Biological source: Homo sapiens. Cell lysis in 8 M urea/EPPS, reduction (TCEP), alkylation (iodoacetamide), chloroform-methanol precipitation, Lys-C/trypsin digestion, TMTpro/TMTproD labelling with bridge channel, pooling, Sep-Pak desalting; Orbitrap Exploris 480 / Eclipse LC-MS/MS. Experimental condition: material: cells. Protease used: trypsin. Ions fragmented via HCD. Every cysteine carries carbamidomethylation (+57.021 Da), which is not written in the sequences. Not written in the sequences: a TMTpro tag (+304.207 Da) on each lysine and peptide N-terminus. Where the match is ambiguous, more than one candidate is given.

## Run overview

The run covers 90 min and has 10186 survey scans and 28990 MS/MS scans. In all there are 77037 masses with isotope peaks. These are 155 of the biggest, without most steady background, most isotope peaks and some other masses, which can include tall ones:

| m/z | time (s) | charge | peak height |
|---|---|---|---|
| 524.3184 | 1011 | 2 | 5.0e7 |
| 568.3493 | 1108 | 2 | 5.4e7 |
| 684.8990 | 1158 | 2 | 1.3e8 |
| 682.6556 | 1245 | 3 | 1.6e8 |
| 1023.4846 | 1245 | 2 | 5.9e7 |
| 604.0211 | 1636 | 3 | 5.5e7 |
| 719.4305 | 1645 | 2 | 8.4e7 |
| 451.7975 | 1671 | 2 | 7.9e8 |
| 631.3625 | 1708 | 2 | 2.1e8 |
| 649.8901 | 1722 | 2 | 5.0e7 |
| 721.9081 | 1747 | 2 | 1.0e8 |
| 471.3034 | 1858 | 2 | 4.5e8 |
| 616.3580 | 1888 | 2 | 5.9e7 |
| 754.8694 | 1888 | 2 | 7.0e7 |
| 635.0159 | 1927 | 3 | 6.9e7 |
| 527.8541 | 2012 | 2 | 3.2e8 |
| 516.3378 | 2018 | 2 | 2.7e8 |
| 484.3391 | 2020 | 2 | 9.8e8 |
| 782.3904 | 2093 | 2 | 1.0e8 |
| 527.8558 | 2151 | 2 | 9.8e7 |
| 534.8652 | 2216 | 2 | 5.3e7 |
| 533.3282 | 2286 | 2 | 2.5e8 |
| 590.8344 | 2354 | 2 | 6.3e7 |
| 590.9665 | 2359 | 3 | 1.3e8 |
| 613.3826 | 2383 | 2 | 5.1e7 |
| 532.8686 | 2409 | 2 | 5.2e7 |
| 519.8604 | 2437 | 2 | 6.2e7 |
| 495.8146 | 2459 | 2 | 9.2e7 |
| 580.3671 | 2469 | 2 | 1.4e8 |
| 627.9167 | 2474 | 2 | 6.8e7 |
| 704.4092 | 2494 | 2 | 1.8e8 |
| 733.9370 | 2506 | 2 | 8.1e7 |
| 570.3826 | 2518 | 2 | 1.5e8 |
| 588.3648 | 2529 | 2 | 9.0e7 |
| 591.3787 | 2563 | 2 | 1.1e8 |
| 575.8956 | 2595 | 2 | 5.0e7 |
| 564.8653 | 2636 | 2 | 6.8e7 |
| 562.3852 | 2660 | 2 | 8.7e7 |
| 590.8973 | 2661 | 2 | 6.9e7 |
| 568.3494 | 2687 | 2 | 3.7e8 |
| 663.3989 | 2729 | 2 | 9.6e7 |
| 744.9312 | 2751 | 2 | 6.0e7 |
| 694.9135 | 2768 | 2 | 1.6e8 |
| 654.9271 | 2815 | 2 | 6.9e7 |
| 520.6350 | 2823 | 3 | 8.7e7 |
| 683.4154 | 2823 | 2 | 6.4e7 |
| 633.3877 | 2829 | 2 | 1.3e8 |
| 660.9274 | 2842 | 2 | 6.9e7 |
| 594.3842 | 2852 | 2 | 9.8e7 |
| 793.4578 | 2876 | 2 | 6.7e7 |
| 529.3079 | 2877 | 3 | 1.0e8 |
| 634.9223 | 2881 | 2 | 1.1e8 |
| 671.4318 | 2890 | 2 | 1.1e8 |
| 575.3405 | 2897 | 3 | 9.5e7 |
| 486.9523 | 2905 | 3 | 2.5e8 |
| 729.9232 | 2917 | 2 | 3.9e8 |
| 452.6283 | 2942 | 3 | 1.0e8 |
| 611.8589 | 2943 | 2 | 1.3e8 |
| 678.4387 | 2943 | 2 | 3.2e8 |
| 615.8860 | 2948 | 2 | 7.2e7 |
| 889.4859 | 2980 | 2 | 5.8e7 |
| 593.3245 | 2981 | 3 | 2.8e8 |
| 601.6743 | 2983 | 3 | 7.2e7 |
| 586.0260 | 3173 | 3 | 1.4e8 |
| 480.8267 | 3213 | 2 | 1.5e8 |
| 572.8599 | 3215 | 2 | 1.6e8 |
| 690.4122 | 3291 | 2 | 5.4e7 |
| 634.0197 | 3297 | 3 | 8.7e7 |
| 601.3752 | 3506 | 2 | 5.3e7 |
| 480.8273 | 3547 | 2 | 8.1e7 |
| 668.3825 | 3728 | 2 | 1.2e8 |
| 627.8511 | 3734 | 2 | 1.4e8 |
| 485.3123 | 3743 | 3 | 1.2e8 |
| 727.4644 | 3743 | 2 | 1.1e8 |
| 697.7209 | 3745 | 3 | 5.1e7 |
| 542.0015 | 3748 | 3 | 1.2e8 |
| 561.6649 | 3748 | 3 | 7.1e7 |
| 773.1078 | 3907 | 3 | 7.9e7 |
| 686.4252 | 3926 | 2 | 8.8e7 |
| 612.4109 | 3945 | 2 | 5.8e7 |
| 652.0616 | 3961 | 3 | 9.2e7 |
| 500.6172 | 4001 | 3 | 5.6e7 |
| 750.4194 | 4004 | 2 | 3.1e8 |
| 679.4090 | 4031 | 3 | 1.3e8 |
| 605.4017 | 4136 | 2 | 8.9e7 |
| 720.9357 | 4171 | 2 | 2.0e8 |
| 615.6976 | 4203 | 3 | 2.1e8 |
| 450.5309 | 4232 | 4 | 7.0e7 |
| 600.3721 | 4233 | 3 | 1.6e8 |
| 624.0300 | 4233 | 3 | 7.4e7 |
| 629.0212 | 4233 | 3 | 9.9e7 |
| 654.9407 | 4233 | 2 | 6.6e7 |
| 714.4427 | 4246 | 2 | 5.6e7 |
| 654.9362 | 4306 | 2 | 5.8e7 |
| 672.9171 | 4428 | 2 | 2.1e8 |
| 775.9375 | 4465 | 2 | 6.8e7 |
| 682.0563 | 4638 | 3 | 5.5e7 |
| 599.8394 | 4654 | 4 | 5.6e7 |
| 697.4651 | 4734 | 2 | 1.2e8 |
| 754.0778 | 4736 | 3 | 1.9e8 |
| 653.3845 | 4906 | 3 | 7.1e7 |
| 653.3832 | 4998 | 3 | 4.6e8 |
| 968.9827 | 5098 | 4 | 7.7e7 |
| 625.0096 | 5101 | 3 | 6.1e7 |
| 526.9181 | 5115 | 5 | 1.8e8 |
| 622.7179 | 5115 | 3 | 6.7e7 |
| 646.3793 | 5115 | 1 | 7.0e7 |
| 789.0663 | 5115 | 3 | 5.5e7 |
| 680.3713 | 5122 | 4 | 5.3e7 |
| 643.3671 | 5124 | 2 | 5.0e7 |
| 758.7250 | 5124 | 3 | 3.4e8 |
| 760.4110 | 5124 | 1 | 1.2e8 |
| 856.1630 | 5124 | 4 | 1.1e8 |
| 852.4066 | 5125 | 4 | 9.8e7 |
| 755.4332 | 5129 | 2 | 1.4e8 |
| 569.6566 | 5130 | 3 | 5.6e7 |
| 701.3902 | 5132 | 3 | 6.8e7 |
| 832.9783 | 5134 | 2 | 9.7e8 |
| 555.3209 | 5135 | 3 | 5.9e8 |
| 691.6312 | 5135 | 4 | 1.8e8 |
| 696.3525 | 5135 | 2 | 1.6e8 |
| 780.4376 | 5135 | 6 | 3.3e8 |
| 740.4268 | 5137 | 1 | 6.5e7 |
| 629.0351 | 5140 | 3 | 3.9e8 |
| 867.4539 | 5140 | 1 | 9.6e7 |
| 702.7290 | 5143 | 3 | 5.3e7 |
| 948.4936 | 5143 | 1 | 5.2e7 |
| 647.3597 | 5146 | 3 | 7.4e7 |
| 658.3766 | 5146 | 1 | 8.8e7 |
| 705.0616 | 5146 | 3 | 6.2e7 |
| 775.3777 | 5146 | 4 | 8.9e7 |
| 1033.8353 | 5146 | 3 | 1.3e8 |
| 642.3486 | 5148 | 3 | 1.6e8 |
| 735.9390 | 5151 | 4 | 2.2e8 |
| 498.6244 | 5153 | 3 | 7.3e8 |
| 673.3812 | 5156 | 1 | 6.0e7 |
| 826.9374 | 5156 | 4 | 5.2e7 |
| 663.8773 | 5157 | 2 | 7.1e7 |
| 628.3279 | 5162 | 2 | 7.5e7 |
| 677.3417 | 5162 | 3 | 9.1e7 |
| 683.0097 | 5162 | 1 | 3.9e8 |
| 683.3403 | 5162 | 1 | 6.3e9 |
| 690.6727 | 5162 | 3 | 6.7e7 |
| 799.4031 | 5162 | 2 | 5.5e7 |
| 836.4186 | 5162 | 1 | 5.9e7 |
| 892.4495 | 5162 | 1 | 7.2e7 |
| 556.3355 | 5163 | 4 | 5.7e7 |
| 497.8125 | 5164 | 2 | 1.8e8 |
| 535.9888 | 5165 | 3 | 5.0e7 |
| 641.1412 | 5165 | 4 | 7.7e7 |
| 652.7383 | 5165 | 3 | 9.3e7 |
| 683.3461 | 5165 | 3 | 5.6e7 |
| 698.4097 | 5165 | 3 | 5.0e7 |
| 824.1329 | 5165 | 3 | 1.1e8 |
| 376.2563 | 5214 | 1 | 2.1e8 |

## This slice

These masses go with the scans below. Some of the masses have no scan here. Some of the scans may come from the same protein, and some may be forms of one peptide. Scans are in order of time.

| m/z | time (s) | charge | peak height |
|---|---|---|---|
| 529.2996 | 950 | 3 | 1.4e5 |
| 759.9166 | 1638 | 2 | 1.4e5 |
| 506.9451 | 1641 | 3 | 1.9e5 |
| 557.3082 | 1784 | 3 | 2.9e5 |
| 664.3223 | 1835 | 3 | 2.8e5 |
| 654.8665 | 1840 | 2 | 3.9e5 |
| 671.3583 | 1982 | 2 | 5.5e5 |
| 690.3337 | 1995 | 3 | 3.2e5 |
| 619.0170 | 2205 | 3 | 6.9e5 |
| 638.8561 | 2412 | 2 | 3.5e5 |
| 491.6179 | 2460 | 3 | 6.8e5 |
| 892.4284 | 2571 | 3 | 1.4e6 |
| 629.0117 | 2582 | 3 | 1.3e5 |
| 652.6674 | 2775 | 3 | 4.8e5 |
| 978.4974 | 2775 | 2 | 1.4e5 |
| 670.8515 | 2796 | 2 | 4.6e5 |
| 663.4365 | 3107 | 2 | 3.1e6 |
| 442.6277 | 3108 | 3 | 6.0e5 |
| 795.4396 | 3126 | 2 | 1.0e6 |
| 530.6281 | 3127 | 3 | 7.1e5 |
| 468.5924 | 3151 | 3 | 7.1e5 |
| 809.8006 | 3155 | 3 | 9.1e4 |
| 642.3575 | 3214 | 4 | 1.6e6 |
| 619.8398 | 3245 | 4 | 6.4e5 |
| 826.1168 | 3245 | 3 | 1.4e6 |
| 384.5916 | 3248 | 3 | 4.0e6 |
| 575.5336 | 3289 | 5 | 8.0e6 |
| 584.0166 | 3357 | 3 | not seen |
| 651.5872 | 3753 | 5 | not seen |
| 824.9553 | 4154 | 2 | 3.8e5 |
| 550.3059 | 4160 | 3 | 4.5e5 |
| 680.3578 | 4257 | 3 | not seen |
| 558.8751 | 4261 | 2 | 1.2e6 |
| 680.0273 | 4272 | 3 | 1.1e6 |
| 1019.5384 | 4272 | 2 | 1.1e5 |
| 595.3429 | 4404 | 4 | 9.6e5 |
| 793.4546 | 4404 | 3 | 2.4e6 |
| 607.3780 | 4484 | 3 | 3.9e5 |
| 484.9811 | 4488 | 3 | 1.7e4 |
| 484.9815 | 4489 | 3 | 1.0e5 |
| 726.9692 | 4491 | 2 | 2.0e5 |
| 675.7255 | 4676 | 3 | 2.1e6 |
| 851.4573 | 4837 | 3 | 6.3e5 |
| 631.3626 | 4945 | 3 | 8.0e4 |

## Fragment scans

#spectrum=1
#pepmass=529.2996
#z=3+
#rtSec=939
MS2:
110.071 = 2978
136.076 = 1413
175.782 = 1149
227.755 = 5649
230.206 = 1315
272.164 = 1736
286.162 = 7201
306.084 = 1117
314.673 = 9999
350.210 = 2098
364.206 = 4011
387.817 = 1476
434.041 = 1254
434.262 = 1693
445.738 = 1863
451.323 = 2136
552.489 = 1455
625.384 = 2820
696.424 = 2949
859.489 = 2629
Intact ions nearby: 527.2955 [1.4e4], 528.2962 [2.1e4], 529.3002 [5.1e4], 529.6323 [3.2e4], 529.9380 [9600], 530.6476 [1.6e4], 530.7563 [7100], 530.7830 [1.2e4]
Ions assigned: 110.071 (imm. H); 136.076 (imm. Y); 286.162 (b2++); 314.673 (b3++); 364.206 (b4++); 434.262 (b1); 445.738 (b5++); 451.323 (y1); 625.384 (y3); 696.424 (y4); 859.489 (y5)
Possible identities:
#1 EHGVYASSK | firm
Source protein: Pre-mRNA-splicing factor ATP-dependent RNA helicase PRP16 (DHX38, Q92620)

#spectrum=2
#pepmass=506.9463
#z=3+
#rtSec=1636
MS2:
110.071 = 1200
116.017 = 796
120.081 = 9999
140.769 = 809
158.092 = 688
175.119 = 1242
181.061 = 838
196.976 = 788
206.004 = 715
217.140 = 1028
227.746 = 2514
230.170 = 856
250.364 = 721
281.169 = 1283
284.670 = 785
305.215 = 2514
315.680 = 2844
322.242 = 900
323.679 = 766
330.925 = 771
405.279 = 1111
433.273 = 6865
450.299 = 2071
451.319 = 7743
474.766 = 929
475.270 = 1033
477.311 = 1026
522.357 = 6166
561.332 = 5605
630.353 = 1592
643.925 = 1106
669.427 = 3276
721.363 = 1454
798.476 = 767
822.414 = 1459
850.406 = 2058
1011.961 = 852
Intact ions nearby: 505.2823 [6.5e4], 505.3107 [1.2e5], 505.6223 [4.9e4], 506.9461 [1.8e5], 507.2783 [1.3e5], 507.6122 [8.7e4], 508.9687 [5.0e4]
Ions assigned: 120.081 (imm. F); 305.215 (whole tag); 405.279 (a1); 433.273 (b1); 451.319 (y1); 522.357 (y2); 561.332 (b2); 669.427 (y3); 721.363 (b3); 798.476 (y4); 822.414 (a4); 850.406 (b4)
Possible identities:
#1 QQCEFAK | firm
Source protein: Adaptin ear-binding coat-associated protein 2 (NECAP2, Q9NVZ3)

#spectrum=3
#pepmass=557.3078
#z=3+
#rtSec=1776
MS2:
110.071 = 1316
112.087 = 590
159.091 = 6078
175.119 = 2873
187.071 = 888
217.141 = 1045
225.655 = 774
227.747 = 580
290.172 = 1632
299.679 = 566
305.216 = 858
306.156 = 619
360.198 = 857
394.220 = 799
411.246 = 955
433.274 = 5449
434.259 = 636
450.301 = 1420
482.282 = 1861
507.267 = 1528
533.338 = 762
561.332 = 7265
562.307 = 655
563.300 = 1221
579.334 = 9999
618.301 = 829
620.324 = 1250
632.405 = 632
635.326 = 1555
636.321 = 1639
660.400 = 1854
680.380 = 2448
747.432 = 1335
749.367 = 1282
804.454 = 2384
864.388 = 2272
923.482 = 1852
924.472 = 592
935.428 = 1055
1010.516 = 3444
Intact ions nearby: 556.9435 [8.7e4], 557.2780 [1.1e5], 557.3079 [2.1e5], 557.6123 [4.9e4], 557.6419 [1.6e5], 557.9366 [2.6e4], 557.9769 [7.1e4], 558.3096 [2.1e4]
Ions assigned: 110.071 (imm. H); 112.087 (imm. R-NH3); 159.091 (imm. W); 175.119 (y1); 290.172 (y5++); 305.216 (whole tag); 306.156 (int. PAH); 394.220 (y3-NH3); 411.246 (y3); 433.274 (b1); 482.282 (y4); 533.338 (a2); 561.332 (b2); 562.307 (y5-NH3); 579.334 (y5); 632.405 (a3); 660.400 (b3); 680.380 (y6); 747.432 (b4); 804.454 (b5); 923.482 (y8); 1010.516 (y9)
Possible identities:
#1 QQVSGWTPAHVR | firm
Source protein: Ribonuclease P protein subunit p38 (RPP38, P78345)

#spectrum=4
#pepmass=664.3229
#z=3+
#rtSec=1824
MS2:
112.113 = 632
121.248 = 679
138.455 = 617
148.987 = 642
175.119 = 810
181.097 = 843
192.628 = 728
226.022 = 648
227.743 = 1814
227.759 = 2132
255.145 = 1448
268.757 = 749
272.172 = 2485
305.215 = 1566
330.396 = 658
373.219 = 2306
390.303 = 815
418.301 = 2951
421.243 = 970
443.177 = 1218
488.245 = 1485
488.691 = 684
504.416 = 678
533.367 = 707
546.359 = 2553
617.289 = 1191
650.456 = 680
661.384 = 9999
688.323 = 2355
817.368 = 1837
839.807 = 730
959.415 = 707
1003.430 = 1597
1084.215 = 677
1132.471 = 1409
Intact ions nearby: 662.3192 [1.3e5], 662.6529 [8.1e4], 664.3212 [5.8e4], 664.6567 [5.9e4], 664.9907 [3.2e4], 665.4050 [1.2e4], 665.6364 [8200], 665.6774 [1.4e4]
Ions assigned: 175.119 (y1); 255.145 (y2-NH3); 272.172 (y2); 305.215 (whole tag); 373.219 (y3); 390.303 (a1); 418.301 (b1); 443.177 (int. DPTE); 488.245 (y4); 546.359 (b2); 617.289 (y5); 661.384 (b3); 688.323 (y6); 817.368 (y7); 1003.430 (y9); 1132.471 (y10)
Possible identities:
#1 IQDPTEDAEAEDTPR | firm
Source protein: Histone-lysine N-methyltransferase NSD2 (NSD2, O96028)

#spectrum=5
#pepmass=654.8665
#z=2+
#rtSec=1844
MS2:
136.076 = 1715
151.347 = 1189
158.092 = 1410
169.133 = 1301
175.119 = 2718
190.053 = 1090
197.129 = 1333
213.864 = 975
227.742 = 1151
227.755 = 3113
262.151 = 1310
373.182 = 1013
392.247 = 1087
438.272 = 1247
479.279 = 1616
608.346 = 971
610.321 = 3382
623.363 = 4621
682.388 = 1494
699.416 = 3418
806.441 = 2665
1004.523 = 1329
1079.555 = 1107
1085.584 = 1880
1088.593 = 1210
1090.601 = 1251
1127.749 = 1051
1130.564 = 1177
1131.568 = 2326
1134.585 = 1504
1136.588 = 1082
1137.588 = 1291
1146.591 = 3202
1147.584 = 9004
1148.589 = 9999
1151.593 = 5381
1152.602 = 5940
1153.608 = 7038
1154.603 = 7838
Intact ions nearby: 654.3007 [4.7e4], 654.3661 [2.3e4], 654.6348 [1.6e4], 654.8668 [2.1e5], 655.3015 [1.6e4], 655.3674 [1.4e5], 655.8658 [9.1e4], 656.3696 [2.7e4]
Ions assigned: 158.092 (y1-NH3); 175.119 (y1); 262.151 (y2); 373.182 (y3-NH3); 392.247 (b1); 479.279 (b2); 610.321 (b3); 682.388 (y6-NH3); 699.416 (y6); 806.441 (b5)
Possible identities:
#1 SSMPVIQSR | firm
Source protein: Protein MMS22-like (MMS22L, Q6ZRQ5)

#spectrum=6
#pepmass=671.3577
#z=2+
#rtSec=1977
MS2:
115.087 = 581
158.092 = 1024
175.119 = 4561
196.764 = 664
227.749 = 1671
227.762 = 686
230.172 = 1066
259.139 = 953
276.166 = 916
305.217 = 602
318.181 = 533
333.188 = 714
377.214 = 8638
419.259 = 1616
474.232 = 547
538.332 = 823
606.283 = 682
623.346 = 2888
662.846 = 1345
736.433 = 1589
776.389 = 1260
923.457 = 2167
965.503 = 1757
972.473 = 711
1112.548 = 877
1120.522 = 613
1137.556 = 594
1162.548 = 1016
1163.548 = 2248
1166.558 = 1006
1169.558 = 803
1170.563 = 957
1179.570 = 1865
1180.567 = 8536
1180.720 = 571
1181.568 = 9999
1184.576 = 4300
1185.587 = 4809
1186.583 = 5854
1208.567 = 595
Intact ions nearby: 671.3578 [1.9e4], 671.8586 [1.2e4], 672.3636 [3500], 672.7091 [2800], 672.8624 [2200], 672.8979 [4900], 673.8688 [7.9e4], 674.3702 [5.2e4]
Ions assigned: 158.092 (y1-NH3); 175.119 (y1); 259.139 (y2-NH3); 276.166 (y2); 318.181 (int. FGI); 377.214 (y3); 419.259 (b1); 474.232 (y4-H2O); 538.332 (a2); 606.283 (y6); 623.346 (b3); 662.846 (prec-NH3++); 736.433 (b4); 776.389 (y8); 923.457 (y9); 965.503 (b7)
Possible identities:
#1 NFGIGGDTTR | firm
Source protein: Platelet-activating factor acetylhydrolase IB subunit alpha2 (PAFAH1B2, P68402)

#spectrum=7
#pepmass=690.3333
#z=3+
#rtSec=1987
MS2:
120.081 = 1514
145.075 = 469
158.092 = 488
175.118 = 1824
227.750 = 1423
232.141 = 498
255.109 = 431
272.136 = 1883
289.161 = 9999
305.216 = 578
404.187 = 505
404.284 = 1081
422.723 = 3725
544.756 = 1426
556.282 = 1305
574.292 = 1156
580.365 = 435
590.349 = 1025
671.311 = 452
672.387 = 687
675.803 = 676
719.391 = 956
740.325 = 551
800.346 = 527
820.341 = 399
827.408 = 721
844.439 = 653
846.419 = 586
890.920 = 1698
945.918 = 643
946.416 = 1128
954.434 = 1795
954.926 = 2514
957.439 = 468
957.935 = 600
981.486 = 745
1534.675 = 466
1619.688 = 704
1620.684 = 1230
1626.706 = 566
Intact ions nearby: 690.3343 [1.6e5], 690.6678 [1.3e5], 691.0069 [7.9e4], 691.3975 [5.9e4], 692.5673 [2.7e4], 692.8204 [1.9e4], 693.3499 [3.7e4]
Ions assigned: 120.081 (imm. F); 158.092 (y1-NH3); 175.118 (y1); 272.136 (y2-NH3); 289.161 (y2); 305.216 (whole tag); 404.187 (y3); 404.284 (b1); 422.723 (y7++); 544.756 (y9++); 556.282 (y5-H2O); 574.292 (y5); 590.349 (b3); 675.803 (y11++); 719.391 (b4); 740.325 (y12++); 827.408 (y7-NH3); 844.439 (y7); 890.920 (b13++); 981.486 (b6)
Possible identities:
#1 VGEEFDEDNRGLDNR | firm
Source protein: Retinoid-binding protein 7 (RBP7, Q96R05)

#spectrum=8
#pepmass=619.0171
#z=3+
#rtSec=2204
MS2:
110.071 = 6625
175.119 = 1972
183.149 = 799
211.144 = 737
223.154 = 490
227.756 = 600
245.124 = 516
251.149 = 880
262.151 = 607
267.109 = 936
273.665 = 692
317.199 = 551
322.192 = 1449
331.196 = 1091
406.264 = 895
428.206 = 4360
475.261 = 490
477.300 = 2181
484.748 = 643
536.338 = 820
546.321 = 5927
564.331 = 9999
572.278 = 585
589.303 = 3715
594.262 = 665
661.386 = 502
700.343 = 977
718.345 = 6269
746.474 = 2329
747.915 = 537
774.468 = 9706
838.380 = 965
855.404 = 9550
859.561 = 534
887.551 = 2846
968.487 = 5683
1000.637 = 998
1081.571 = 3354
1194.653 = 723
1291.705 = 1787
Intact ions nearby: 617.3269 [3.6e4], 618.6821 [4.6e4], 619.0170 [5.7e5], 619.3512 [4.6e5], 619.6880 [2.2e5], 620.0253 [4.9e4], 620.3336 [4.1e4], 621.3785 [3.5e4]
Ions assigned: 110.071 (imm. H); 175.119 (y1); 183.149 (int. PI-CO); 211.144 (int. PI); 223.154 (int. LH-CO); 245.124 (y2-NH3); 251.149 (int. LH); 262.151 (y2); 267.109 (int. HE); 406.264 (b1); 428.206 (y7++); 475.261 (y4); 477.300 (b2); 484.748 (y8++); 536.338 (a3); 546.321 (b3-H2O); 564.331 (b3); 572.278 (y5-NH3); 589.303 (y5); 661.386 (b4); 700.343 (y6-H2O); 718.345 (y6); 746.474 (a5); 747.915 (b11++); 774.468 (b5); 838.380 (y7-NH3); 855.404 (y7); 859.561 (a6); 887.551 (b6); 968.487 (y8); 1000.637 (b7); 1081.571 (y9); 1194.653 (y10); 1291.705 (y11)
Possible identities:
#1 TASPIILHENNVSR | firm
Source protein: Mediator of RNA polymerase II transcription subunit 1 (MED1, Q15648)

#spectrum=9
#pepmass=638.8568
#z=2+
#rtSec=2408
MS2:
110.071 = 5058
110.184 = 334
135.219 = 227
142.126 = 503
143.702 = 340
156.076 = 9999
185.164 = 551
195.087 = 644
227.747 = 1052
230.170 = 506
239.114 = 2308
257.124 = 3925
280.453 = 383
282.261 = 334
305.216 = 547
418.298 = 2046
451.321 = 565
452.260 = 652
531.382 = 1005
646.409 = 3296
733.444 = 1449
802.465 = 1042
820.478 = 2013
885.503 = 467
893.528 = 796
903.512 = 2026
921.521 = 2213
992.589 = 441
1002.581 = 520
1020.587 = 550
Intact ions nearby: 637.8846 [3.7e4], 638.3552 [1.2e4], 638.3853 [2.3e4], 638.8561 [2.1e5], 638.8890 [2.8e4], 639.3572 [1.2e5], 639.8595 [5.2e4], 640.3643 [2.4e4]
Ions assigned: 110.071 (imm. H); 156.076 (y1); 239.114 (y2-H2O); 257.124 (y2); 305.216 (whole tag); 418.298 (b1); 531.382 (b2); 646.409 (b3); 733.444 (b4); 802.465 (b5-H2O); 820.478 (b5); 893.528 (a6); 903.512 (b6-H2O); 921.521 (b6); 992.589 (a7); 1002.581 (b7-H2O); 1020.587 (b7)
Possible identities:
#1 LLDSSTVTH | firm
Source protein: Proteasome subunit alpha type-6 (PSMA6, P60900)

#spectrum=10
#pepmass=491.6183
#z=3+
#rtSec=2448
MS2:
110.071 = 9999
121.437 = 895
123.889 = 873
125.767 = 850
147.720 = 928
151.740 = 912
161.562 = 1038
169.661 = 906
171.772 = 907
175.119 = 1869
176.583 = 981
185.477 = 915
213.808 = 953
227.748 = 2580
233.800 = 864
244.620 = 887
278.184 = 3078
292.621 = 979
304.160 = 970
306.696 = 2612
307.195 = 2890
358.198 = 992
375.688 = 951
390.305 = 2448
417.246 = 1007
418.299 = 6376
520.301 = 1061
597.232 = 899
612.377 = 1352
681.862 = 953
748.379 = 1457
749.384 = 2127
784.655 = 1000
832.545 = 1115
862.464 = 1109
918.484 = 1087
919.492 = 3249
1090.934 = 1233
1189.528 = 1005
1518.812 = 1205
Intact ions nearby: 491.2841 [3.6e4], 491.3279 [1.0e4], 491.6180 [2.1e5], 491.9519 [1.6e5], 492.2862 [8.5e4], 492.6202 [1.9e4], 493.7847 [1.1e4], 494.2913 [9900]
Ions assigned: 110.071 (imm. H); 175.119 (y1); 278.184 (b2++); 304.160 (y2); 306.696 (b3++); 390.305 (a1); 417.246 (y3); 418.299 (b1); 612.377 (b3); 748.379 (y6); 918.484 (y8)
Possible identities:
#1 IHGLTETIER | firm
Source protein: Cerebellar degeneration-related protein 2-like (CDR2L, Q86X02)

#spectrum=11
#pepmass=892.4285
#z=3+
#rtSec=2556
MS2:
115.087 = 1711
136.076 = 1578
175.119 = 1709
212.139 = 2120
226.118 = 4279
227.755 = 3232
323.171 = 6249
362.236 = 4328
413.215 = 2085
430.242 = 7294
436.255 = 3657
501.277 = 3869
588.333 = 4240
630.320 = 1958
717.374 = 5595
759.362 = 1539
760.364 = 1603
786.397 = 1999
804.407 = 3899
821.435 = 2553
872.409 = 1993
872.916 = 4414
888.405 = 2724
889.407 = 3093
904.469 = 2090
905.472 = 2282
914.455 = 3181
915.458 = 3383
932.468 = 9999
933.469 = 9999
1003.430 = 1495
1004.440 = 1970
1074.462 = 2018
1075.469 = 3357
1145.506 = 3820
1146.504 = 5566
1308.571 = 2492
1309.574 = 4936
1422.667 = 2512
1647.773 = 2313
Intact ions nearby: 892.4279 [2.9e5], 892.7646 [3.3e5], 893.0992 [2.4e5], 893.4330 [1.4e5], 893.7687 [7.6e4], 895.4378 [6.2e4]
Ions assigned: 136.076 (imm. Y); 175.119 (y1); 226.118 (int. QP); 323.171 (int. QPP); 362.236 (b1); 413.215 (y4-NH3); 430.242 (y4); 436.255 (int. PPQL); 501.277 (y5); 588.333 (b3); 630.320 (y6); 717.374 (b4); 759.362 (y7); 786.397 (b5-H2O); 804.407 (b5); 872.409 (y16++); 888.405 (y8); 889.407 (y8 13C); 904.469 (a6); 905.472 (a6 13C); 914.455 (b6-H2O); 915.458 (b6-H2O 13C); 932.468 (b6); 933.469 (b6 13C); 1003.430 (y9); 1074.462 (y10); 1145.506 (y11); 1308.571 (y12)
Possible identities:
#1 GPEESQPPQLYAADEEEAPGTR | firm
Source protein: Exosome complex component MTR3 (EXOSC6, Q5RKV6)

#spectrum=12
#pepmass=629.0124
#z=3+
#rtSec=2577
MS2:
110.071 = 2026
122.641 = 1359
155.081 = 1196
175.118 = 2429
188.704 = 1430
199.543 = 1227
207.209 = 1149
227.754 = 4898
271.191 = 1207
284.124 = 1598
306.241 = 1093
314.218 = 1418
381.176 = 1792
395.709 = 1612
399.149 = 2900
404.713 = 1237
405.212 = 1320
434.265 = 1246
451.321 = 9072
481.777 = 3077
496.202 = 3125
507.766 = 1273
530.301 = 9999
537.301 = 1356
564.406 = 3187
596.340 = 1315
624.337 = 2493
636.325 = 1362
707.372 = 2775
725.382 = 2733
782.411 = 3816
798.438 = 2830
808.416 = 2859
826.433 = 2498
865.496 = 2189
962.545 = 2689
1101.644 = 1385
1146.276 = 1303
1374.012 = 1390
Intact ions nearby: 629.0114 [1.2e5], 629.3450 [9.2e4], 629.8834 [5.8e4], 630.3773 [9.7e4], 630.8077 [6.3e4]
Ions assigned: 155.081 (int. PG); 284.124 (int. PGE); 381.176 (int. PPGE); 399.149 (int. PGED); 451.321 (y1); 481.777 (y6++); 496.202 (int. PPGED); 530.301 (y7++); 537.301 (b2); 564.406 (y2); 596.340 (a3); 624.337 (b3); 707.372 (b4-H2O); 725.382 (b4); 798.438 (a5); 808.416 (b5-H2O); 826.433 (b5); 865.496 (y5); 962.545 (y6)
Possible identities:
#1 MTSTTPPGEDIK | firm
Source protein: Dedicator of cytokinesis protein 5 (DOCK5, Q9H7D0)

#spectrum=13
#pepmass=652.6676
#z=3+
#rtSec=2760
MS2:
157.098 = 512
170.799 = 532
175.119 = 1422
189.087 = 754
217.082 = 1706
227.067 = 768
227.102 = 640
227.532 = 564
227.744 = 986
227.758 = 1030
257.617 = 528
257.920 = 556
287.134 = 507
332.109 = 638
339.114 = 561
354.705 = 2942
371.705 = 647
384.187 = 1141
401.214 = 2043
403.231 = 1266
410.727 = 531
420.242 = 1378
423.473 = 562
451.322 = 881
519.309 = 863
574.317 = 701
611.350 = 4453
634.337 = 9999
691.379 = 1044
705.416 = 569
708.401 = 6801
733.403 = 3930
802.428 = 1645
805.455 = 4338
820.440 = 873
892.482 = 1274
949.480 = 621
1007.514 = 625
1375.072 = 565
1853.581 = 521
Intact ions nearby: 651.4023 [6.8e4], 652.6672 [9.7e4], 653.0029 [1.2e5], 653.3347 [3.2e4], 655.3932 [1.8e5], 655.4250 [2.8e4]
Ions assigned: 175.119 (y1); 189.087 (int. SE-CO); 217.082 (int. SE); 227.102 (int. PE); 287.134 (y2-NH3); 332.109 (int. SED); 354.705 (y6++); 384.187 (y3-NH3); 401.214 (y3); 403.231 (y7++); 420.242 (b1); 519.309 (b2); 611.350 (y5); 634.337 (b3); 691.379 (y6-NH3); 708.401 (y6); 733.403 (b4); 802.428 (b5-H2O); 805.455 (y7); 820.440 (b5); 892.482 (y8); 949.480 (b6); 1007.514 (y9)
Possible identities:
#1 DVDVSEDSPPPLPER | firm
Source protein: Tyrosine-protein phosphatase non-receptor type 12 (PTPN12, Q05209)

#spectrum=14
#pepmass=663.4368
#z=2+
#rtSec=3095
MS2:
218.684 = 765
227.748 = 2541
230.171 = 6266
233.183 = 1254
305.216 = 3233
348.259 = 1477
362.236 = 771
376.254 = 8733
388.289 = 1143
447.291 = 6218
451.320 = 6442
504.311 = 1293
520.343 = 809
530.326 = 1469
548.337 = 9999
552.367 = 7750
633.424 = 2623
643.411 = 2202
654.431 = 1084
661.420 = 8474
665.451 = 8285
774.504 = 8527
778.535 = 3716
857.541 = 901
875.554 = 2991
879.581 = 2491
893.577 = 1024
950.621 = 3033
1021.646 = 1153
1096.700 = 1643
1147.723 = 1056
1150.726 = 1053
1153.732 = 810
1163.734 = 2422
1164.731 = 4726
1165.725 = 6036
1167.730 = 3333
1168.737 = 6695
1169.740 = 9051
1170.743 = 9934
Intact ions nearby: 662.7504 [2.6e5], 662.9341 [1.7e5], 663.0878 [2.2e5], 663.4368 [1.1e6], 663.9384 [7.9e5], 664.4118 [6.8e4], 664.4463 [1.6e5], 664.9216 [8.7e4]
Ions assigned: 305.216 (whole tag); 348.259 (a1); 376.254 (b1); 447.291 (b2); 451.320 (y1); 520.343 (a3); 530.326 (b3-H2O); 548.337 (b3); 552.367 (y2); 633.424 (a4); 643.411 (b4-H2O); 654.431 (prec-H2O++); 661.420 (b4); 665.451 (y3); 774.504 (b5); 778.535 (y4); 857.541 (b6-H2O); 875.554 (b6); 879.581 (y5); 950.621 (y6)
Possible identities:
#1 AATILTK | firm
Source protein: Condensin complex subunit 2 (NCAPH, Q15003)

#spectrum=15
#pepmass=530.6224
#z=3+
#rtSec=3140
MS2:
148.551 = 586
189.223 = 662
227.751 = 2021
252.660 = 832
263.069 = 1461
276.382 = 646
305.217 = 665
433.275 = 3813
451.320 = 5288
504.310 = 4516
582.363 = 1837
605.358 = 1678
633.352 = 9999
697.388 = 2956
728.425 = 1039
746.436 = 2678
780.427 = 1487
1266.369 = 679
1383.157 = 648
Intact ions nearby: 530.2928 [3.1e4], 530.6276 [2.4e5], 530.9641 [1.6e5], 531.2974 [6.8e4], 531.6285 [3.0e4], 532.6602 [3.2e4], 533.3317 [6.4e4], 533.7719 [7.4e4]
Ions assigned: 263.069 (int. M[Oxidation]D); 305.217 (whole tag); 433.275 (b1); 451.320 (y1); 504.310 (b2); 582.363 (y2); 605.358 (a3); 633.352 (b3); 697.388 (y3); 728.425 (b4-H2O); 746.436 (b4); 780.427 (y4-CH4SO)
Possible identities:
#1 QAEIM[Oxidation]DMK | firm
Source protein: Charged multivesicular body protein 2a (CHMP2A, O43633)

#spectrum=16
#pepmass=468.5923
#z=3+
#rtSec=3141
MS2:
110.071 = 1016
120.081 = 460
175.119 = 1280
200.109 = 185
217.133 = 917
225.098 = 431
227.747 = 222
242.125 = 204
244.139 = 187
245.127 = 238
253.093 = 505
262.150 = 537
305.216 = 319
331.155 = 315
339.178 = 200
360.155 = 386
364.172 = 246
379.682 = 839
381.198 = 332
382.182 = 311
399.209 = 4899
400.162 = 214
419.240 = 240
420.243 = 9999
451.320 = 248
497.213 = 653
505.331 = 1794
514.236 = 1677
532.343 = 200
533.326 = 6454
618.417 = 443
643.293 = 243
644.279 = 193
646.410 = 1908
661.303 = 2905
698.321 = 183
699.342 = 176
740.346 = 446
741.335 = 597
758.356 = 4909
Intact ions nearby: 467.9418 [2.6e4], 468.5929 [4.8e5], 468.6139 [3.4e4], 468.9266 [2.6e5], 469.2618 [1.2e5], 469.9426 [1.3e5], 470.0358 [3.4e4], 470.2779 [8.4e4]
Ions assigned: 110.071 (imm. H); 120.081 (imm. F); 175.119 (y1); 200.109 (y3++); 225.098 (int. HS); 244.139 (y2-H2O); 245.127 (y2-NH3); 253.093 (int. DH); 262.150 (y2); 305.216 (whole tag); 331.155 (y5++); 360.155 (int. PFD); 379.682 (y6++); 381.198 (y3-H2O); 382.182 (y3-NH3); 399.209 (y3); 400.162 (int. FDH); 420.243 (b1); 497.213 (y4-NH3); 505.331 (a2); 514.236 (y4); 533.326 (b2); 618.417 (a3); 643.293 (y5-H2O); 644.279 (y5-NH3); 646.410 (b3); 661.303 (y5); 740.346 (y6-H2O); 741.335 (y6-NH3); 758.356 (y6)
Possible identities:
#1 DILPFDHSR | firm
Source protein: Tyrosine-protein phosphatase non-receptor type 12 (PTPN12, Q05209)

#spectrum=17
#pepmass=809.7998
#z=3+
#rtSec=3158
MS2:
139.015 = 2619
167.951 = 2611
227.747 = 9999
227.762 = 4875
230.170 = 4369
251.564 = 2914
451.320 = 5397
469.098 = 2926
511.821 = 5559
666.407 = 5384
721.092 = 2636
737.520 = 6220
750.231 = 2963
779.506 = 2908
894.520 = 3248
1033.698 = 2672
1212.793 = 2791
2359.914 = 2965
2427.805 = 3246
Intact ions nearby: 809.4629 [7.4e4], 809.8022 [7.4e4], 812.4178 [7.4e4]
Ions assigned: 451.320 (y1); 511.821 (b4++); 666.407 (y3); 737.520 (b1); 779.506 (y4); 894.520 (y5)
Possible identities:
#1 KPGMPNVSNDLSQK | good
Source protein: Histone acetyltransferase p300 (EP300, Q09472)

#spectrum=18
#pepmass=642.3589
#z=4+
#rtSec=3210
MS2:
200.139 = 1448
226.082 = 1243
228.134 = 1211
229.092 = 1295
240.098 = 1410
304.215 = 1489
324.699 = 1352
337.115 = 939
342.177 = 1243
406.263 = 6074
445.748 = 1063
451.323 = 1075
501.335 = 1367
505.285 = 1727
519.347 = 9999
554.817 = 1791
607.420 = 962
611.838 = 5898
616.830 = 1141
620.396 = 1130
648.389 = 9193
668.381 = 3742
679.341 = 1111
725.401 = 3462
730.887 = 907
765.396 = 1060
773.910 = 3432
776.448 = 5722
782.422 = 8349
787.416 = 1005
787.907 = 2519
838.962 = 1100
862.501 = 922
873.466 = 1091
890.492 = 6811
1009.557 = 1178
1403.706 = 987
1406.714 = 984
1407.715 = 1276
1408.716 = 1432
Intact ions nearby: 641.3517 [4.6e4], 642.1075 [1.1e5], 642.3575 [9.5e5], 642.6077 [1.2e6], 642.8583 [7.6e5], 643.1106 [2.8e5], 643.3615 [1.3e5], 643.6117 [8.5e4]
Ions assigned: 200.139 (int. NI-CO); 228.134 (int. NI); 229.092 (int. NN); 304.215 (y2++); 342.177 (int. NIN); 406.263 (b1); 451.323 (y1); 501.335 (b2-H2O); 505.285 (y6++); 519.347 (b2); 554.817 (y7++); 607.420 (y2); 611.838 (y8++); 620.396 (a3); 648.389 (b3); 668.381 (y9++); 725.401 (y10++); 773.910 (y11-NH3++); 776.448 (b4); 782.422 (y11++); 838.962 (y12++); 862.501 (a5); 873.466 (b5-NH3); 890.492 (b5); 1009.557 (y6)
Possible identities:
#1 TIEQNINNLNVSEADRK | firm
Source protein: Condensin complex subunit 2 (NCAPH, Q15003)

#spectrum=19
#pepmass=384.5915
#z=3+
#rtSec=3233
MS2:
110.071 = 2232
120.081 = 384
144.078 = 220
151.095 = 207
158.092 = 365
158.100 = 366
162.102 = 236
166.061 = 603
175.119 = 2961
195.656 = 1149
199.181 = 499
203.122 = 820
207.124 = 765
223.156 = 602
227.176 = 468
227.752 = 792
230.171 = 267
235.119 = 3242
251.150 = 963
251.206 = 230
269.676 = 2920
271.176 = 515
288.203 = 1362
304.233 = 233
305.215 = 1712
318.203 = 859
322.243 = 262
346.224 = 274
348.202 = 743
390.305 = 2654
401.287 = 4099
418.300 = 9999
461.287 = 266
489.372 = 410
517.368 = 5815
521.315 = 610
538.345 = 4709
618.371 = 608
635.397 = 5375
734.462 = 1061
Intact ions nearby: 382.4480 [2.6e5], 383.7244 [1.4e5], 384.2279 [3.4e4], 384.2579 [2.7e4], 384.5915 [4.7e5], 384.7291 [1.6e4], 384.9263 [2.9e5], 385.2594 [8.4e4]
Ions assigned: 110.071 (imm. H); 158.092 (y1-NH3); 175.119 (y1); 199.181 (int. LL-CO); 207.124 (int. PH-CO); 223.156 (int. HL-CO); 227.176 (int. LL); 235.119 (int. PH); 251.150 (int. HL); 269.676 (y4++); 271.176 (y2-NH3); 288.203 (y2); 305.215 (whole tag); 318.203 (y5++); 348.202 (int. PHL); 390.305 (a1); 401.287 (y3); 418.300 (b1); 461.287 (int. PHLL); 489.372 (a2); 517.368 (b2); 521.315 (y4-NH3); 538.345 (y4); 618.371 (y5-NH3); 635.397 (y5); 734.462 (y6)
Possible identities:
#1 IVPHLLR | firm
Source protein: Proteasome adapter and scaffold protein ECM29 (ECPAS, Q5VYK3)

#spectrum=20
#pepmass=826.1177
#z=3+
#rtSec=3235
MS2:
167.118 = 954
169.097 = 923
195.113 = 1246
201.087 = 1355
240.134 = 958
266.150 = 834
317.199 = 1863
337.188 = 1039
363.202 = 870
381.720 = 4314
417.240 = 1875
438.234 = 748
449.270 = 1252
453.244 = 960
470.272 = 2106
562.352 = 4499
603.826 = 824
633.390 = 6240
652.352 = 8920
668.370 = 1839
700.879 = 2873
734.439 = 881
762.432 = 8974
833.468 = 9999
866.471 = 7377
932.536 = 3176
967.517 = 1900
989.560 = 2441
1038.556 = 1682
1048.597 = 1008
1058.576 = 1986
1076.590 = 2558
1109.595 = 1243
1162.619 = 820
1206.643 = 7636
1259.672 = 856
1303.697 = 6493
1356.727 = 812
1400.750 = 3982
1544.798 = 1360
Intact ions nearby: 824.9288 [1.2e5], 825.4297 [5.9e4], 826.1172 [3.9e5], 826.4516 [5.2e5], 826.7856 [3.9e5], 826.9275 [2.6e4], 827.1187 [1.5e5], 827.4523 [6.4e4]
Ions assigned: 167.118 (int. PP-CO); 169.097 (int. PA); 195.113 (int. PP); 201.087 (int. AE); 240.134 (int. PAA); 266.150 (int. PPA); 337.188 (int. PPAA); 363.202 (int. PPPA); 438.234 (int. PPAAT); 449.270 (b2); 453.244 (y4-NH3); 470.272 (y4); 562.352 (b3); 603.826 (y12++); 633.390 (b4); 652.352 (y13++); 668.370 (y6); 700.879 (y14++); 734.439 (a5); 762.432 (b5); 833.468 (b6); 866.471 (y8); 932.536 (b7); 967.517 (y9); 989.560 (b8); 1038.556 (y10); 1048.597 (a9); 1058.576 (b9-H2O); 1076.590 (b9); 1109.595 (y11); 1206.643 (y12); 1303.697 (y13); 1400.750 (y14); 1544.798 (y16)
Possible identities:
#1 GSLAEAVGSPPPAATPTPTPPTR | firm
Source protein: Epsin-1 (EPN1, Q9Y6I3)

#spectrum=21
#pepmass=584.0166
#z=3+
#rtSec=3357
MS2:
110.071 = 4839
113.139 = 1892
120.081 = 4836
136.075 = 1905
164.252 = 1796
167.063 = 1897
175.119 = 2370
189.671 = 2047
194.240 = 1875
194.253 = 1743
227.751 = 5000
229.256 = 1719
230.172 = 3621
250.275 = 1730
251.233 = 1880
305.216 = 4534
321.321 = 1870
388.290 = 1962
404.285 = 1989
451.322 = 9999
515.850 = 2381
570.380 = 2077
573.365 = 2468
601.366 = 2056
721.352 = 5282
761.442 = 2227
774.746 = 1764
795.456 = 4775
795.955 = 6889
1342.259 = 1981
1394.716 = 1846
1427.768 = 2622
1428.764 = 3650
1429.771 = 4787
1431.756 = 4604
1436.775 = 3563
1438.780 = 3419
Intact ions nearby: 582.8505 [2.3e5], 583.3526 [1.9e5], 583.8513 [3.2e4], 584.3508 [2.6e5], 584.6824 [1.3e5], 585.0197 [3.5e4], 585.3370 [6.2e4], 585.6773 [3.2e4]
Ions assigned: none
Possible identities: unidentified

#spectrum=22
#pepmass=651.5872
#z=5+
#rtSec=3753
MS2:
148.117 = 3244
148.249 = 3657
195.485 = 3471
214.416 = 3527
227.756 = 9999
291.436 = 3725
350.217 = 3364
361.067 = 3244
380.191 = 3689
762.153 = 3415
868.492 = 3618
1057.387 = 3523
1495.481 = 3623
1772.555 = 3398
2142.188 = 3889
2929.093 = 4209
Ions assigned: none
Possible identities: unknown

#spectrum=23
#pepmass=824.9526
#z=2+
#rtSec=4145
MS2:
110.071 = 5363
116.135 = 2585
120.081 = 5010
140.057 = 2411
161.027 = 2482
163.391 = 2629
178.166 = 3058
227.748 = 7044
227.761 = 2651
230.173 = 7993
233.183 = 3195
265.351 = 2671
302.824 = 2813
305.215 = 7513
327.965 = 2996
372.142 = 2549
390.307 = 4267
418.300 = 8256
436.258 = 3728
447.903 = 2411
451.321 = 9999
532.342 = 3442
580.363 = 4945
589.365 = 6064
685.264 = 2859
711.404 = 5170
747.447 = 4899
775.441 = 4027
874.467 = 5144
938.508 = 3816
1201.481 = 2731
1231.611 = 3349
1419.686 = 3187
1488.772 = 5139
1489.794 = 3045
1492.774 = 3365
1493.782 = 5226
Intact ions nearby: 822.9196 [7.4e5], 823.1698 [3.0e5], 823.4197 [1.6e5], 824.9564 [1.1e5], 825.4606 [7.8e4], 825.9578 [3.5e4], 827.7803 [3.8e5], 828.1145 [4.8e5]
Ions assigned: 305.215 (whole tag); 390.307 (a1); 418.300 (b1); 451.321 (y1); 532.342 (b2); 580.363 (y2); 589.365 (b3); 711.404 (y3); 747.447 (a4); 775.441 (b4); 874.467 (y4); 938.508 (b5); 1231.611 (y7)
Possible identities:
#1 LNGWYMEK | firm
Source protein: Proteasome adapter and scaffold protein ECM29 (ECPAS, Q5VYK3)

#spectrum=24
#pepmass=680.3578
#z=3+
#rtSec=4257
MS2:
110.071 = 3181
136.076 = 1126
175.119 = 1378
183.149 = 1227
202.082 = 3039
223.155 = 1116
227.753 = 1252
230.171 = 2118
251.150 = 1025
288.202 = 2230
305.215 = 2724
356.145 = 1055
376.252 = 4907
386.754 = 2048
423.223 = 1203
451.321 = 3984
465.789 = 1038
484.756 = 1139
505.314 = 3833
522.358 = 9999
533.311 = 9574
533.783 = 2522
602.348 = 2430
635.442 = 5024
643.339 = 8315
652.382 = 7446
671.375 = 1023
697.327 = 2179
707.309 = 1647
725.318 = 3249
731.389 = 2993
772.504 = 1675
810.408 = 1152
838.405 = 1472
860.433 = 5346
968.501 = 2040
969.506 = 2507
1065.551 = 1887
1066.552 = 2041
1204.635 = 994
Ions assigned: 175.119 (y1); 288.202 (y2); 305.215 (whole tag); 356.145 (int. PEE); 376.252 (b1); 423.223 (int. PPLD); 484.756 (y8++); 602.348 (b3); 643.339 (y5); 731.389 (b4); 860.433 (b5); 968.501 (y8); 969.506 (y8 13C); 1065.551 (y9); 1066.552 (y9 13C)
Possible identities:
#1 APEEELPPLDPEEIR with an M+1 precursor | good
Source protein: Ribonucleoprotein PTB-binding 1 (RAVER1, Q8IY67)

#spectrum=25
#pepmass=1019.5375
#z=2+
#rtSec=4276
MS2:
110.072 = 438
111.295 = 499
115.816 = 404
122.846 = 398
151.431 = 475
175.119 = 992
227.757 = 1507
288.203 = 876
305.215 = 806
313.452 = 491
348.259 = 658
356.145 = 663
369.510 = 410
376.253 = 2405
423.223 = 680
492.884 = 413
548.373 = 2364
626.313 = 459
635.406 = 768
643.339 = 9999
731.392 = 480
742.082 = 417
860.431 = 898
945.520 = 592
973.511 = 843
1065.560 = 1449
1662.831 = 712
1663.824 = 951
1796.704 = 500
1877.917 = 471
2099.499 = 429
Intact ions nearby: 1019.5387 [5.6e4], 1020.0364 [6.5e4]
Ions assigned: 175.119 (y1); 288.203 (y2); 305.215 (whole tag); 348.259 (a1); 356.145 (int. PEE); 376.253 (b1); 423.223 (int. PPLD); 626.313 (y5-NH3); 643.339 (y5); 731.392 (b4); 860.431 (b5); 945.520 (a6); 973.511 (b6); 1065.560 (y9); 1662.831 (y14); 1663.824 (y14 13C)
Possible identities:
#1 APEEELPPLDPEEIR | firm
Source protein: Ribonucleoprotein PTB-binding 1 (RAVER1, Q8IY67)

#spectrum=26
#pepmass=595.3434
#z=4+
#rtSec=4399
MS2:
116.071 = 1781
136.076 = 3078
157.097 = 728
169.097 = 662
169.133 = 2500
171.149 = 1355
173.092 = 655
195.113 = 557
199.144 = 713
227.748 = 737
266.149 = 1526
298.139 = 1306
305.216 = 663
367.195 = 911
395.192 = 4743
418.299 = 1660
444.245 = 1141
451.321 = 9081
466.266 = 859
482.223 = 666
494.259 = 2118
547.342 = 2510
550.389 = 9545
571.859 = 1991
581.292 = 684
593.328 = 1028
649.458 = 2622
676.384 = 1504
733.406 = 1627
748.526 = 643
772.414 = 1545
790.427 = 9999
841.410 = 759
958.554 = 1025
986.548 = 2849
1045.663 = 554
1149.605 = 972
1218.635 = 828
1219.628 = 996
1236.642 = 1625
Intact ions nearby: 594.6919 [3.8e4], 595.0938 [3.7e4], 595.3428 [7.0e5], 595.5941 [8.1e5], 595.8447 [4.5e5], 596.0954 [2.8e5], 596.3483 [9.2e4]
Ions assigned: 136.076 (imm. Y); 169.097 (int. PA); 171.149 (int. VV-CO); 195.113 (int. PP); 199.144 (int. VV); 266.149 (int. PPA); 298.139 (int. PAE); 305.216 (whole tag); 395.192 (int. PPAE); 418.299 (b1); 451.321 (y1); 494.259 (int. PPAEV); 547.342 (b2); 550.389 (y2); 571.859 (y8++); 593.328 (int. PPAEVV); 649.458 (y3); 676.384 (b3); 733.406 (b4); 748.526 (y4); 772.414 (b5-H2O); 790.427 (b5); 958.554 (a7); 986.548 (b7); 1045.663 (y7); 1149.605 (b8); 1218.635 (b9-H2O); 1219.628 (b9-H2O 13C); 1236.642 (b9)
Possible identities:
#1 LEEGGPVYSPPAEVVVK | firm
Source protein: Mitochondrial proton/calcium exchanger protein (LETM1, O95202)

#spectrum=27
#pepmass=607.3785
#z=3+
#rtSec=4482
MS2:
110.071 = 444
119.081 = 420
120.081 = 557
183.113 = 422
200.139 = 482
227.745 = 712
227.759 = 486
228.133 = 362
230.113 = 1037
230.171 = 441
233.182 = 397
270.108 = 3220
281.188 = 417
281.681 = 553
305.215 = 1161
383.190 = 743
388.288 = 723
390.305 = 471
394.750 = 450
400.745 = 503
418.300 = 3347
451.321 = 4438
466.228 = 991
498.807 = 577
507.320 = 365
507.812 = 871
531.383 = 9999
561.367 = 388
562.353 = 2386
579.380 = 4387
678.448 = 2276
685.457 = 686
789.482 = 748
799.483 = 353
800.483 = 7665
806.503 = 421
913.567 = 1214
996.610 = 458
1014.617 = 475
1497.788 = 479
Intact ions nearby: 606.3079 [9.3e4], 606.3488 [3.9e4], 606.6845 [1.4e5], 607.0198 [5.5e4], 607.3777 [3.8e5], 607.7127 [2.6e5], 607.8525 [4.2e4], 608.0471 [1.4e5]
Ions assigned: 200.139 (int. QV-CO); 228.133 (int. QV); 230.113 (int. TQ); 270.108 (int. PGD); 281.681 (y2-NH3++); 305.215 (whole tag); 383.190 (int. LPGD); 390.305 (a1); 418.300 (b1); 451.321 (y1); 531.383 (b2); 561.367 (y2-H2O); 562.353 (y2-NH3); 579.380 (y2); 678.448 (y3); 685.457 (b4); 789.482 (y4-NH3); 800.483 (b5); 806.503 (y4); 913.567 (b6); 996.610 (b7-H2O); 1014.617 (b7)
Possible identities:
#1 LLPGDLTQVQK | firm
Source protein: Dedicator of cytokinesis protein 5 (DOCK5, Q9H7D0)

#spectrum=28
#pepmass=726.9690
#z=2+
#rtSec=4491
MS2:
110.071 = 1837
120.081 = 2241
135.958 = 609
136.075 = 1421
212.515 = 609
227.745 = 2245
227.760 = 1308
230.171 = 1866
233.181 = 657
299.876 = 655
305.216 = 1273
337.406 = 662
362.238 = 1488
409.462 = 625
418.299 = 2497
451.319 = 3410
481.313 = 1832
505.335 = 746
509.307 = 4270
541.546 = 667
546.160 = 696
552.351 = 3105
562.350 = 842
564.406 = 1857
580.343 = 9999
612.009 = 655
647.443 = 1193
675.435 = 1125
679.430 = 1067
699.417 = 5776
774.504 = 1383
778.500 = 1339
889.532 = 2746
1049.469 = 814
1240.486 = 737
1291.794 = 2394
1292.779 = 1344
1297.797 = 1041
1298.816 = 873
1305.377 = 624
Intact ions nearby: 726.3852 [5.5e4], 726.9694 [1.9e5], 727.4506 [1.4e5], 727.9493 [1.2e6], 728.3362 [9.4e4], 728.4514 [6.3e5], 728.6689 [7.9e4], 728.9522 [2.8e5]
Ions assigned: 305.216 (whole tag); 418.299 (b1); 451.319 (y1); 505.335 (b2); 562.350 (b3); 564.406 (y2); 647.443 (a4); 675.435 (b4); 679.430 (y3); 774.504 (b5); 778.500 (y4); 889.532 (b6)
Possible identities:
#1 LSGIVDIK | firm
Source protein: Tudor domain-containing protein 3 (TDRD3, Q9H7E2)

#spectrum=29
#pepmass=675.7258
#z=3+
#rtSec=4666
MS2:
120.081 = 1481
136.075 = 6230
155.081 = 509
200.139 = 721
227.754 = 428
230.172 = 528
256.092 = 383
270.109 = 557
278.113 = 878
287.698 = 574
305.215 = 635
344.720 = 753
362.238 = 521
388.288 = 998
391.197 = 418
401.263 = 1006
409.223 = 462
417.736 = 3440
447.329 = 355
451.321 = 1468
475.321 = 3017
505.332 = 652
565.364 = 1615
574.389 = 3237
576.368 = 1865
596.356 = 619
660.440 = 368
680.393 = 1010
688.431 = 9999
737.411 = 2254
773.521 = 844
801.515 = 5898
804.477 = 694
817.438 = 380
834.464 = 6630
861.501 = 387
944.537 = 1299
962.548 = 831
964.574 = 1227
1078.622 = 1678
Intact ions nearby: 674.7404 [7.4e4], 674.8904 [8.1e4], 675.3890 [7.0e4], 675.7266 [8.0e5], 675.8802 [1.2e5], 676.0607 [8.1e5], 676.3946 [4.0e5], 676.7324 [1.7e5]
Ions assigned: 136.075 (imm. Y); 155.081 (int. PG); 270.109 (int. PGD); 278.113 (int. YN); 305.215 (whole tag); 362.238 (b1); 391.197 (int. NLY); 409.223 (y5-NH3++); 417.736 (y5++); 447.329 (a2); 451.321 (y1); 475.321 (b2); 565.364 (y2); 574.389 (b3); 660.440 (a4); 680.393 (y3); 688.431 (b4); 737.411 (y4); 773.521 (a5); 801.515 (b5); 817.438 (y5-NH3); 834.464 (y5); 964.574 (b6); 1078.622 (b7)
Possible identities:
#1 GLVNLYNLPGDNK | firm
Source protein: Mediator of RNA polymerase II transcription subunit 1 (MED1, Q15648)

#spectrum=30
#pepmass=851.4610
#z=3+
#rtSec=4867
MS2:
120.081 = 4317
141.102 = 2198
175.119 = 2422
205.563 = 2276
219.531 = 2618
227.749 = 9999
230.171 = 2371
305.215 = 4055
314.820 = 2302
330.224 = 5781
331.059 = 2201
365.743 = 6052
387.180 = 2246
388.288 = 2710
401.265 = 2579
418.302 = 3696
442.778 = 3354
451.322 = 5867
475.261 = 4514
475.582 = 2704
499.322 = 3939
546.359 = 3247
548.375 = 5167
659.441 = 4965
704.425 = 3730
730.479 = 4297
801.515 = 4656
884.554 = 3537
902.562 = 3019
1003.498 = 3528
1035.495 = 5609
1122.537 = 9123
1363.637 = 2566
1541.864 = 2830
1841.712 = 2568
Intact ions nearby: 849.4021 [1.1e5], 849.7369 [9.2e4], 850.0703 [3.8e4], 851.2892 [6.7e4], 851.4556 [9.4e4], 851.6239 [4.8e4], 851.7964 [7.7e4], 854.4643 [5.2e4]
Ions assigned: 175.119 (y1); 305.215 (whole tag); 475.261 (y4); 546.359 (b2); 659.441 (b3); 730.479 (b4); 801.515 (b5); 884.554 (b6-H2O); 902.562 (b6); 1122.537 (y11)
Possible identities:
#1 QLIAATISSQISGSVTSENVSR | good
Source protein: Phosphatidylinositol-3-phosphate phosphatase MTMR1 (MTMR1, Q13613)

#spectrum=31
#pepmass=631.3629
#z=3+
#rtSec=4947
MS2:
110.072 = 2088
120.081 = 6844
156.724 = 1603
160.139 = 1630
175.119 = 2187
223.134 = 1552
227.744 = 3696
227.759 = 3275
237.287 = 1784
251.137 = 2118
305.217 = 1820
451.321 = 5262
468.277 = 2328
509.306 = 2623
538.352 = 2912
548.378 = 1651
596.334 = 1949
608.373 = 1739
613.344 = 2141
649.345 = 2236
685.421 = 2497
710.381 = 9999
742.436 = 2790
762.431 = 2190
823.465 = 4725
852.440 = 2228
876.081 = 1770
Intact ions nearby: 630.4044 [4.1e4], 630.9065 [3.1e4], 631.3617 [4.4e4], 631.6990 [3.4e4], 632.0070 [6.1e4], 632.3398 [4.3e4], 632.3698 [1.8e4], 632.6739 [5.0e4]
Ions assigned: 120.081 (imm. F); 305.217 (whole tag); 451.321 (y1); 468.277 (b1); 538.352 (y2); 596.334 (b2); 685.421 (y3); 710.381 (b3); 742.436 (y4); 823.465 (b4)
Possible identities:
#1 YQNLIDVGFSK | firm
Source protein: Cell division cycle protein 23 homolog (CDC23, Q9UJX2)

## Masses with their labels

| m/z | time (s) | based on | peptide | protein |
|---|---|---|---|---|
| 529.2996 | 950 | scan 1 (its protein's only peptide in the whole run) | EHGVYASSK | DHX38 (rests on one peptide) |
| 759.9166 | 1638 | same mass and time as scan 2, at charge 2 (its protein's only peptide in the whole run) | QQCEFAK | NECAP2 (rests on one peptide) |
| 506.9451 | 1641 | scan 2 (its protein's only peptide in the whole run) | QQCEFAK | NECAP2 (rests on one peptide) |
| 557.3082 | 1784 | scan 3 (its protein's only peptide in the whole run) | QQVSGWTPAHVR | RPP38 (rests on one peptide) |
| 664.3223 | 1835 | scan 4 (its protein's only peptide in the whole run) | IQDPTEDAEAEDTPR | NSD2 (rests on one peptide) |
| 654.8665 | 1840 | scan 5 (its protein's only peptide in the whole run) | SSMPVIQSR | MMS22L (rests on one peptide) |
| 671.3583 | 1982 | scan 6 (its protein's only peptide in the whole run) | NFGIGGDTTR | PAFAH1B2 (rests on one peptide) |
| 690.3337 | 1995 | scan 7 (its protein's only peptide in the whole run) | VGEEFDEDNRGLDNR | RBP7 (rests on one peptide) |
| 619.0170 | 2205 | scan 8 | TASPIILHENNVSR | MED1 |
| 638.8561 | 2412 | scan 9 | LLDSSTVTH | PSMA6 |
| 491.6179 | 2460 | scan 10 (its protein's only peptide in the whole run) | IHGLTETIER | CDR2L (rests on one peptide) |
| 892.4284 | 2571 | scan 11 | GPEESQPPQLYAADEEEAPGTR | EXOSC6 |
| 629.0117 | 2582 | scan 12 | MTSTTPPGEDIK | DOCK5 |
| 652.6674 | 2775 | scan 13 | DVDVSEDSPPPLPER | PTPN12 |
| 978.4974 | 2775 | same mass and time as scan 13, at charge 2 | DVDVSEDSPPPLPER | PTPN12 |
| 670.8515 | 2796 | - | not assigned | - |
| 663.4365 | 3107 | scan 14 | AATILTK | NCAPH |
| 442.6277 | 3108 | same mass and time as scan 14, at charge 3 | AATILTK | NCAPH |
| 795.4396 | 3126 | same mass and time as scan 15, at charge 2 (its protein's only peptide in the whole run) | QAEIM[Oxidation]DMK | CHMP2A (rests on one peptide) |
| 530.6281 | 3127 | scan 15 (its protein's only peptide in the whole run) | QAEIM[Oxidation]DMK | CHMP2A (rests on one peptide) |
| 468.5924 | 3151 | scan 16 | DILPFDHSR | PTPN12 |
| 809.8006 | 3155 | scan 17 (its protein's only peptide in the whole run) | KPGMPNVSNDLSQK | EP300 (rests on one peptide) |
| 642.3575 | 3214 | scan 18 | TIEQNINNLNVSEADRK | NCAPH |
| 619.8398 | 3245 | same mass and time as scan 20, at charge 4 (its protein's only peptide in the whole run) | GSLAEAVGSPPPAATPTPTPPTR | EPN1 (rests on one peptide) |
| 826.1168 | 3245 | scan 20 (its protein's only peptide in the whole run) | GSLAEAVGSPPPAATPTPTPPTR | EPN1 (rests on one peptide) |
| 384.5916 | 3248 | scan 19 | IVPHLLR | ECPAS |
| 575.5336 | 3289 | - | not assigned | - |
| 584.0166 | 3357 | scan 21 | not assigned | - |
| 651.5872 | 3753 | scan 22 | not assigned | - |
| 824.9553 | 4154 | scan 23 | LNGWYMEK | ECPAS |
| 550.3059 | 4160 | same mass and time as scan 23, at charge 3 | LNGWYMEK | ECPAS |
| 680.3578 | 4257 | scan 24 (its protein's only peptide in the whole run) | APEEELPPLDPEEIR with an M+1 precursor | RAVER1 (rests on one peptide) |
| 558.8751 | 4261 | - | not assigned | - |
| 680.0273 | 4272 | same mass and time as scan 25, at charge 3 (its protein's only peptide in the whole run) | APEEELPPLDPEEIR | RAVER1 (rests on one peptide) |
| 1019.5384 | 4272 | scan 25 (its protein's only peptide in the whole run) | APEEELPPLDPEEIR | RAVER1 (rests on one peptide) |
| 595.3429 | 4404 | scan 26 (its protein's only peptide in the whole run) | LEEGGPVYSPPAEVVVK | LETM1 (rests on one peptide) |
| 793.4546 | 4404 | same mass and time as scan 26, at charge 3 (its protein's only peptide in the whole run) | LEEGGPVYSPPAEVVVK | LETM1 (rests on one peptide) |
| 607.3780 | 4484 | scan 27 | LLPGDLTQVQK | DOCK5 |
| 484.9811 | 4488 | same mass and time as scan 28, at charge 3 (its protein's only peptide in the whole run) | LSGIVDIK | TDRD3 (rests on one peptide) |
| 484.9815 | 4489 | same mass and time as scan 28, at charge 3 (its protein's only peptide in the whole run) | LSGIVDIK | TDRD3 (rests on one peptide) |
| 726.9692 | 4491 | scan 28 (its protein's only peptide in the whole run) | LSGIVDIK | TDRD3 (rests on one peptide) |
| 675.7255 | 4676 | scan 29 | GLVNLYNLPGDNK | MED1 |
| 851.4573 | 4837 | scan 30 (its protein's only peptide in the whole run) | QLIAATISSQISGSVTSENVSR | MTMR1 (rests on one peptide) |
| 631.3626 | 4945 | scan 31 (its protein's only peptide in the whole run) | YQNLIDVGFSK | CDC23 (rests on one peptide) |

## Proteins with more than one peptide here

- Scans 8 and 29: 2 peptides of Mediator of RNA polymerase II transcription subunit 1 (MED1, Q15648). These scans cover residues 156-168 and 236-249 of its 1581 residues.
- Scans 12 and 27: 2 peptides of Dedicator of cytokinesis protein 5 (DOCK5, Q9H7D0). These scans cover residues 405-415 and 1408-1419 of its 1870 residues.
- Scans 13 and 16: 2 peptides of Tyrosine-protein phosphatase non-receptor type 12 (PTPN12, Q05209). These scans cover residues 66-74 and 666-680 of its 780 residues.
- Scans 14 and 18: 2 peptides of Condensin complex subunit 2 (NCAPH, Q15003). These scans cover residues 222-238 and 489-495 of its 741 residues.
- Scans 19 and 23: 2 peptides of Proteasome adapter and scaffold protein ECM29 (ECPAS, Q5VYK3). These scans cover residues 337-343 and 1443-1450 of its 1845 residues.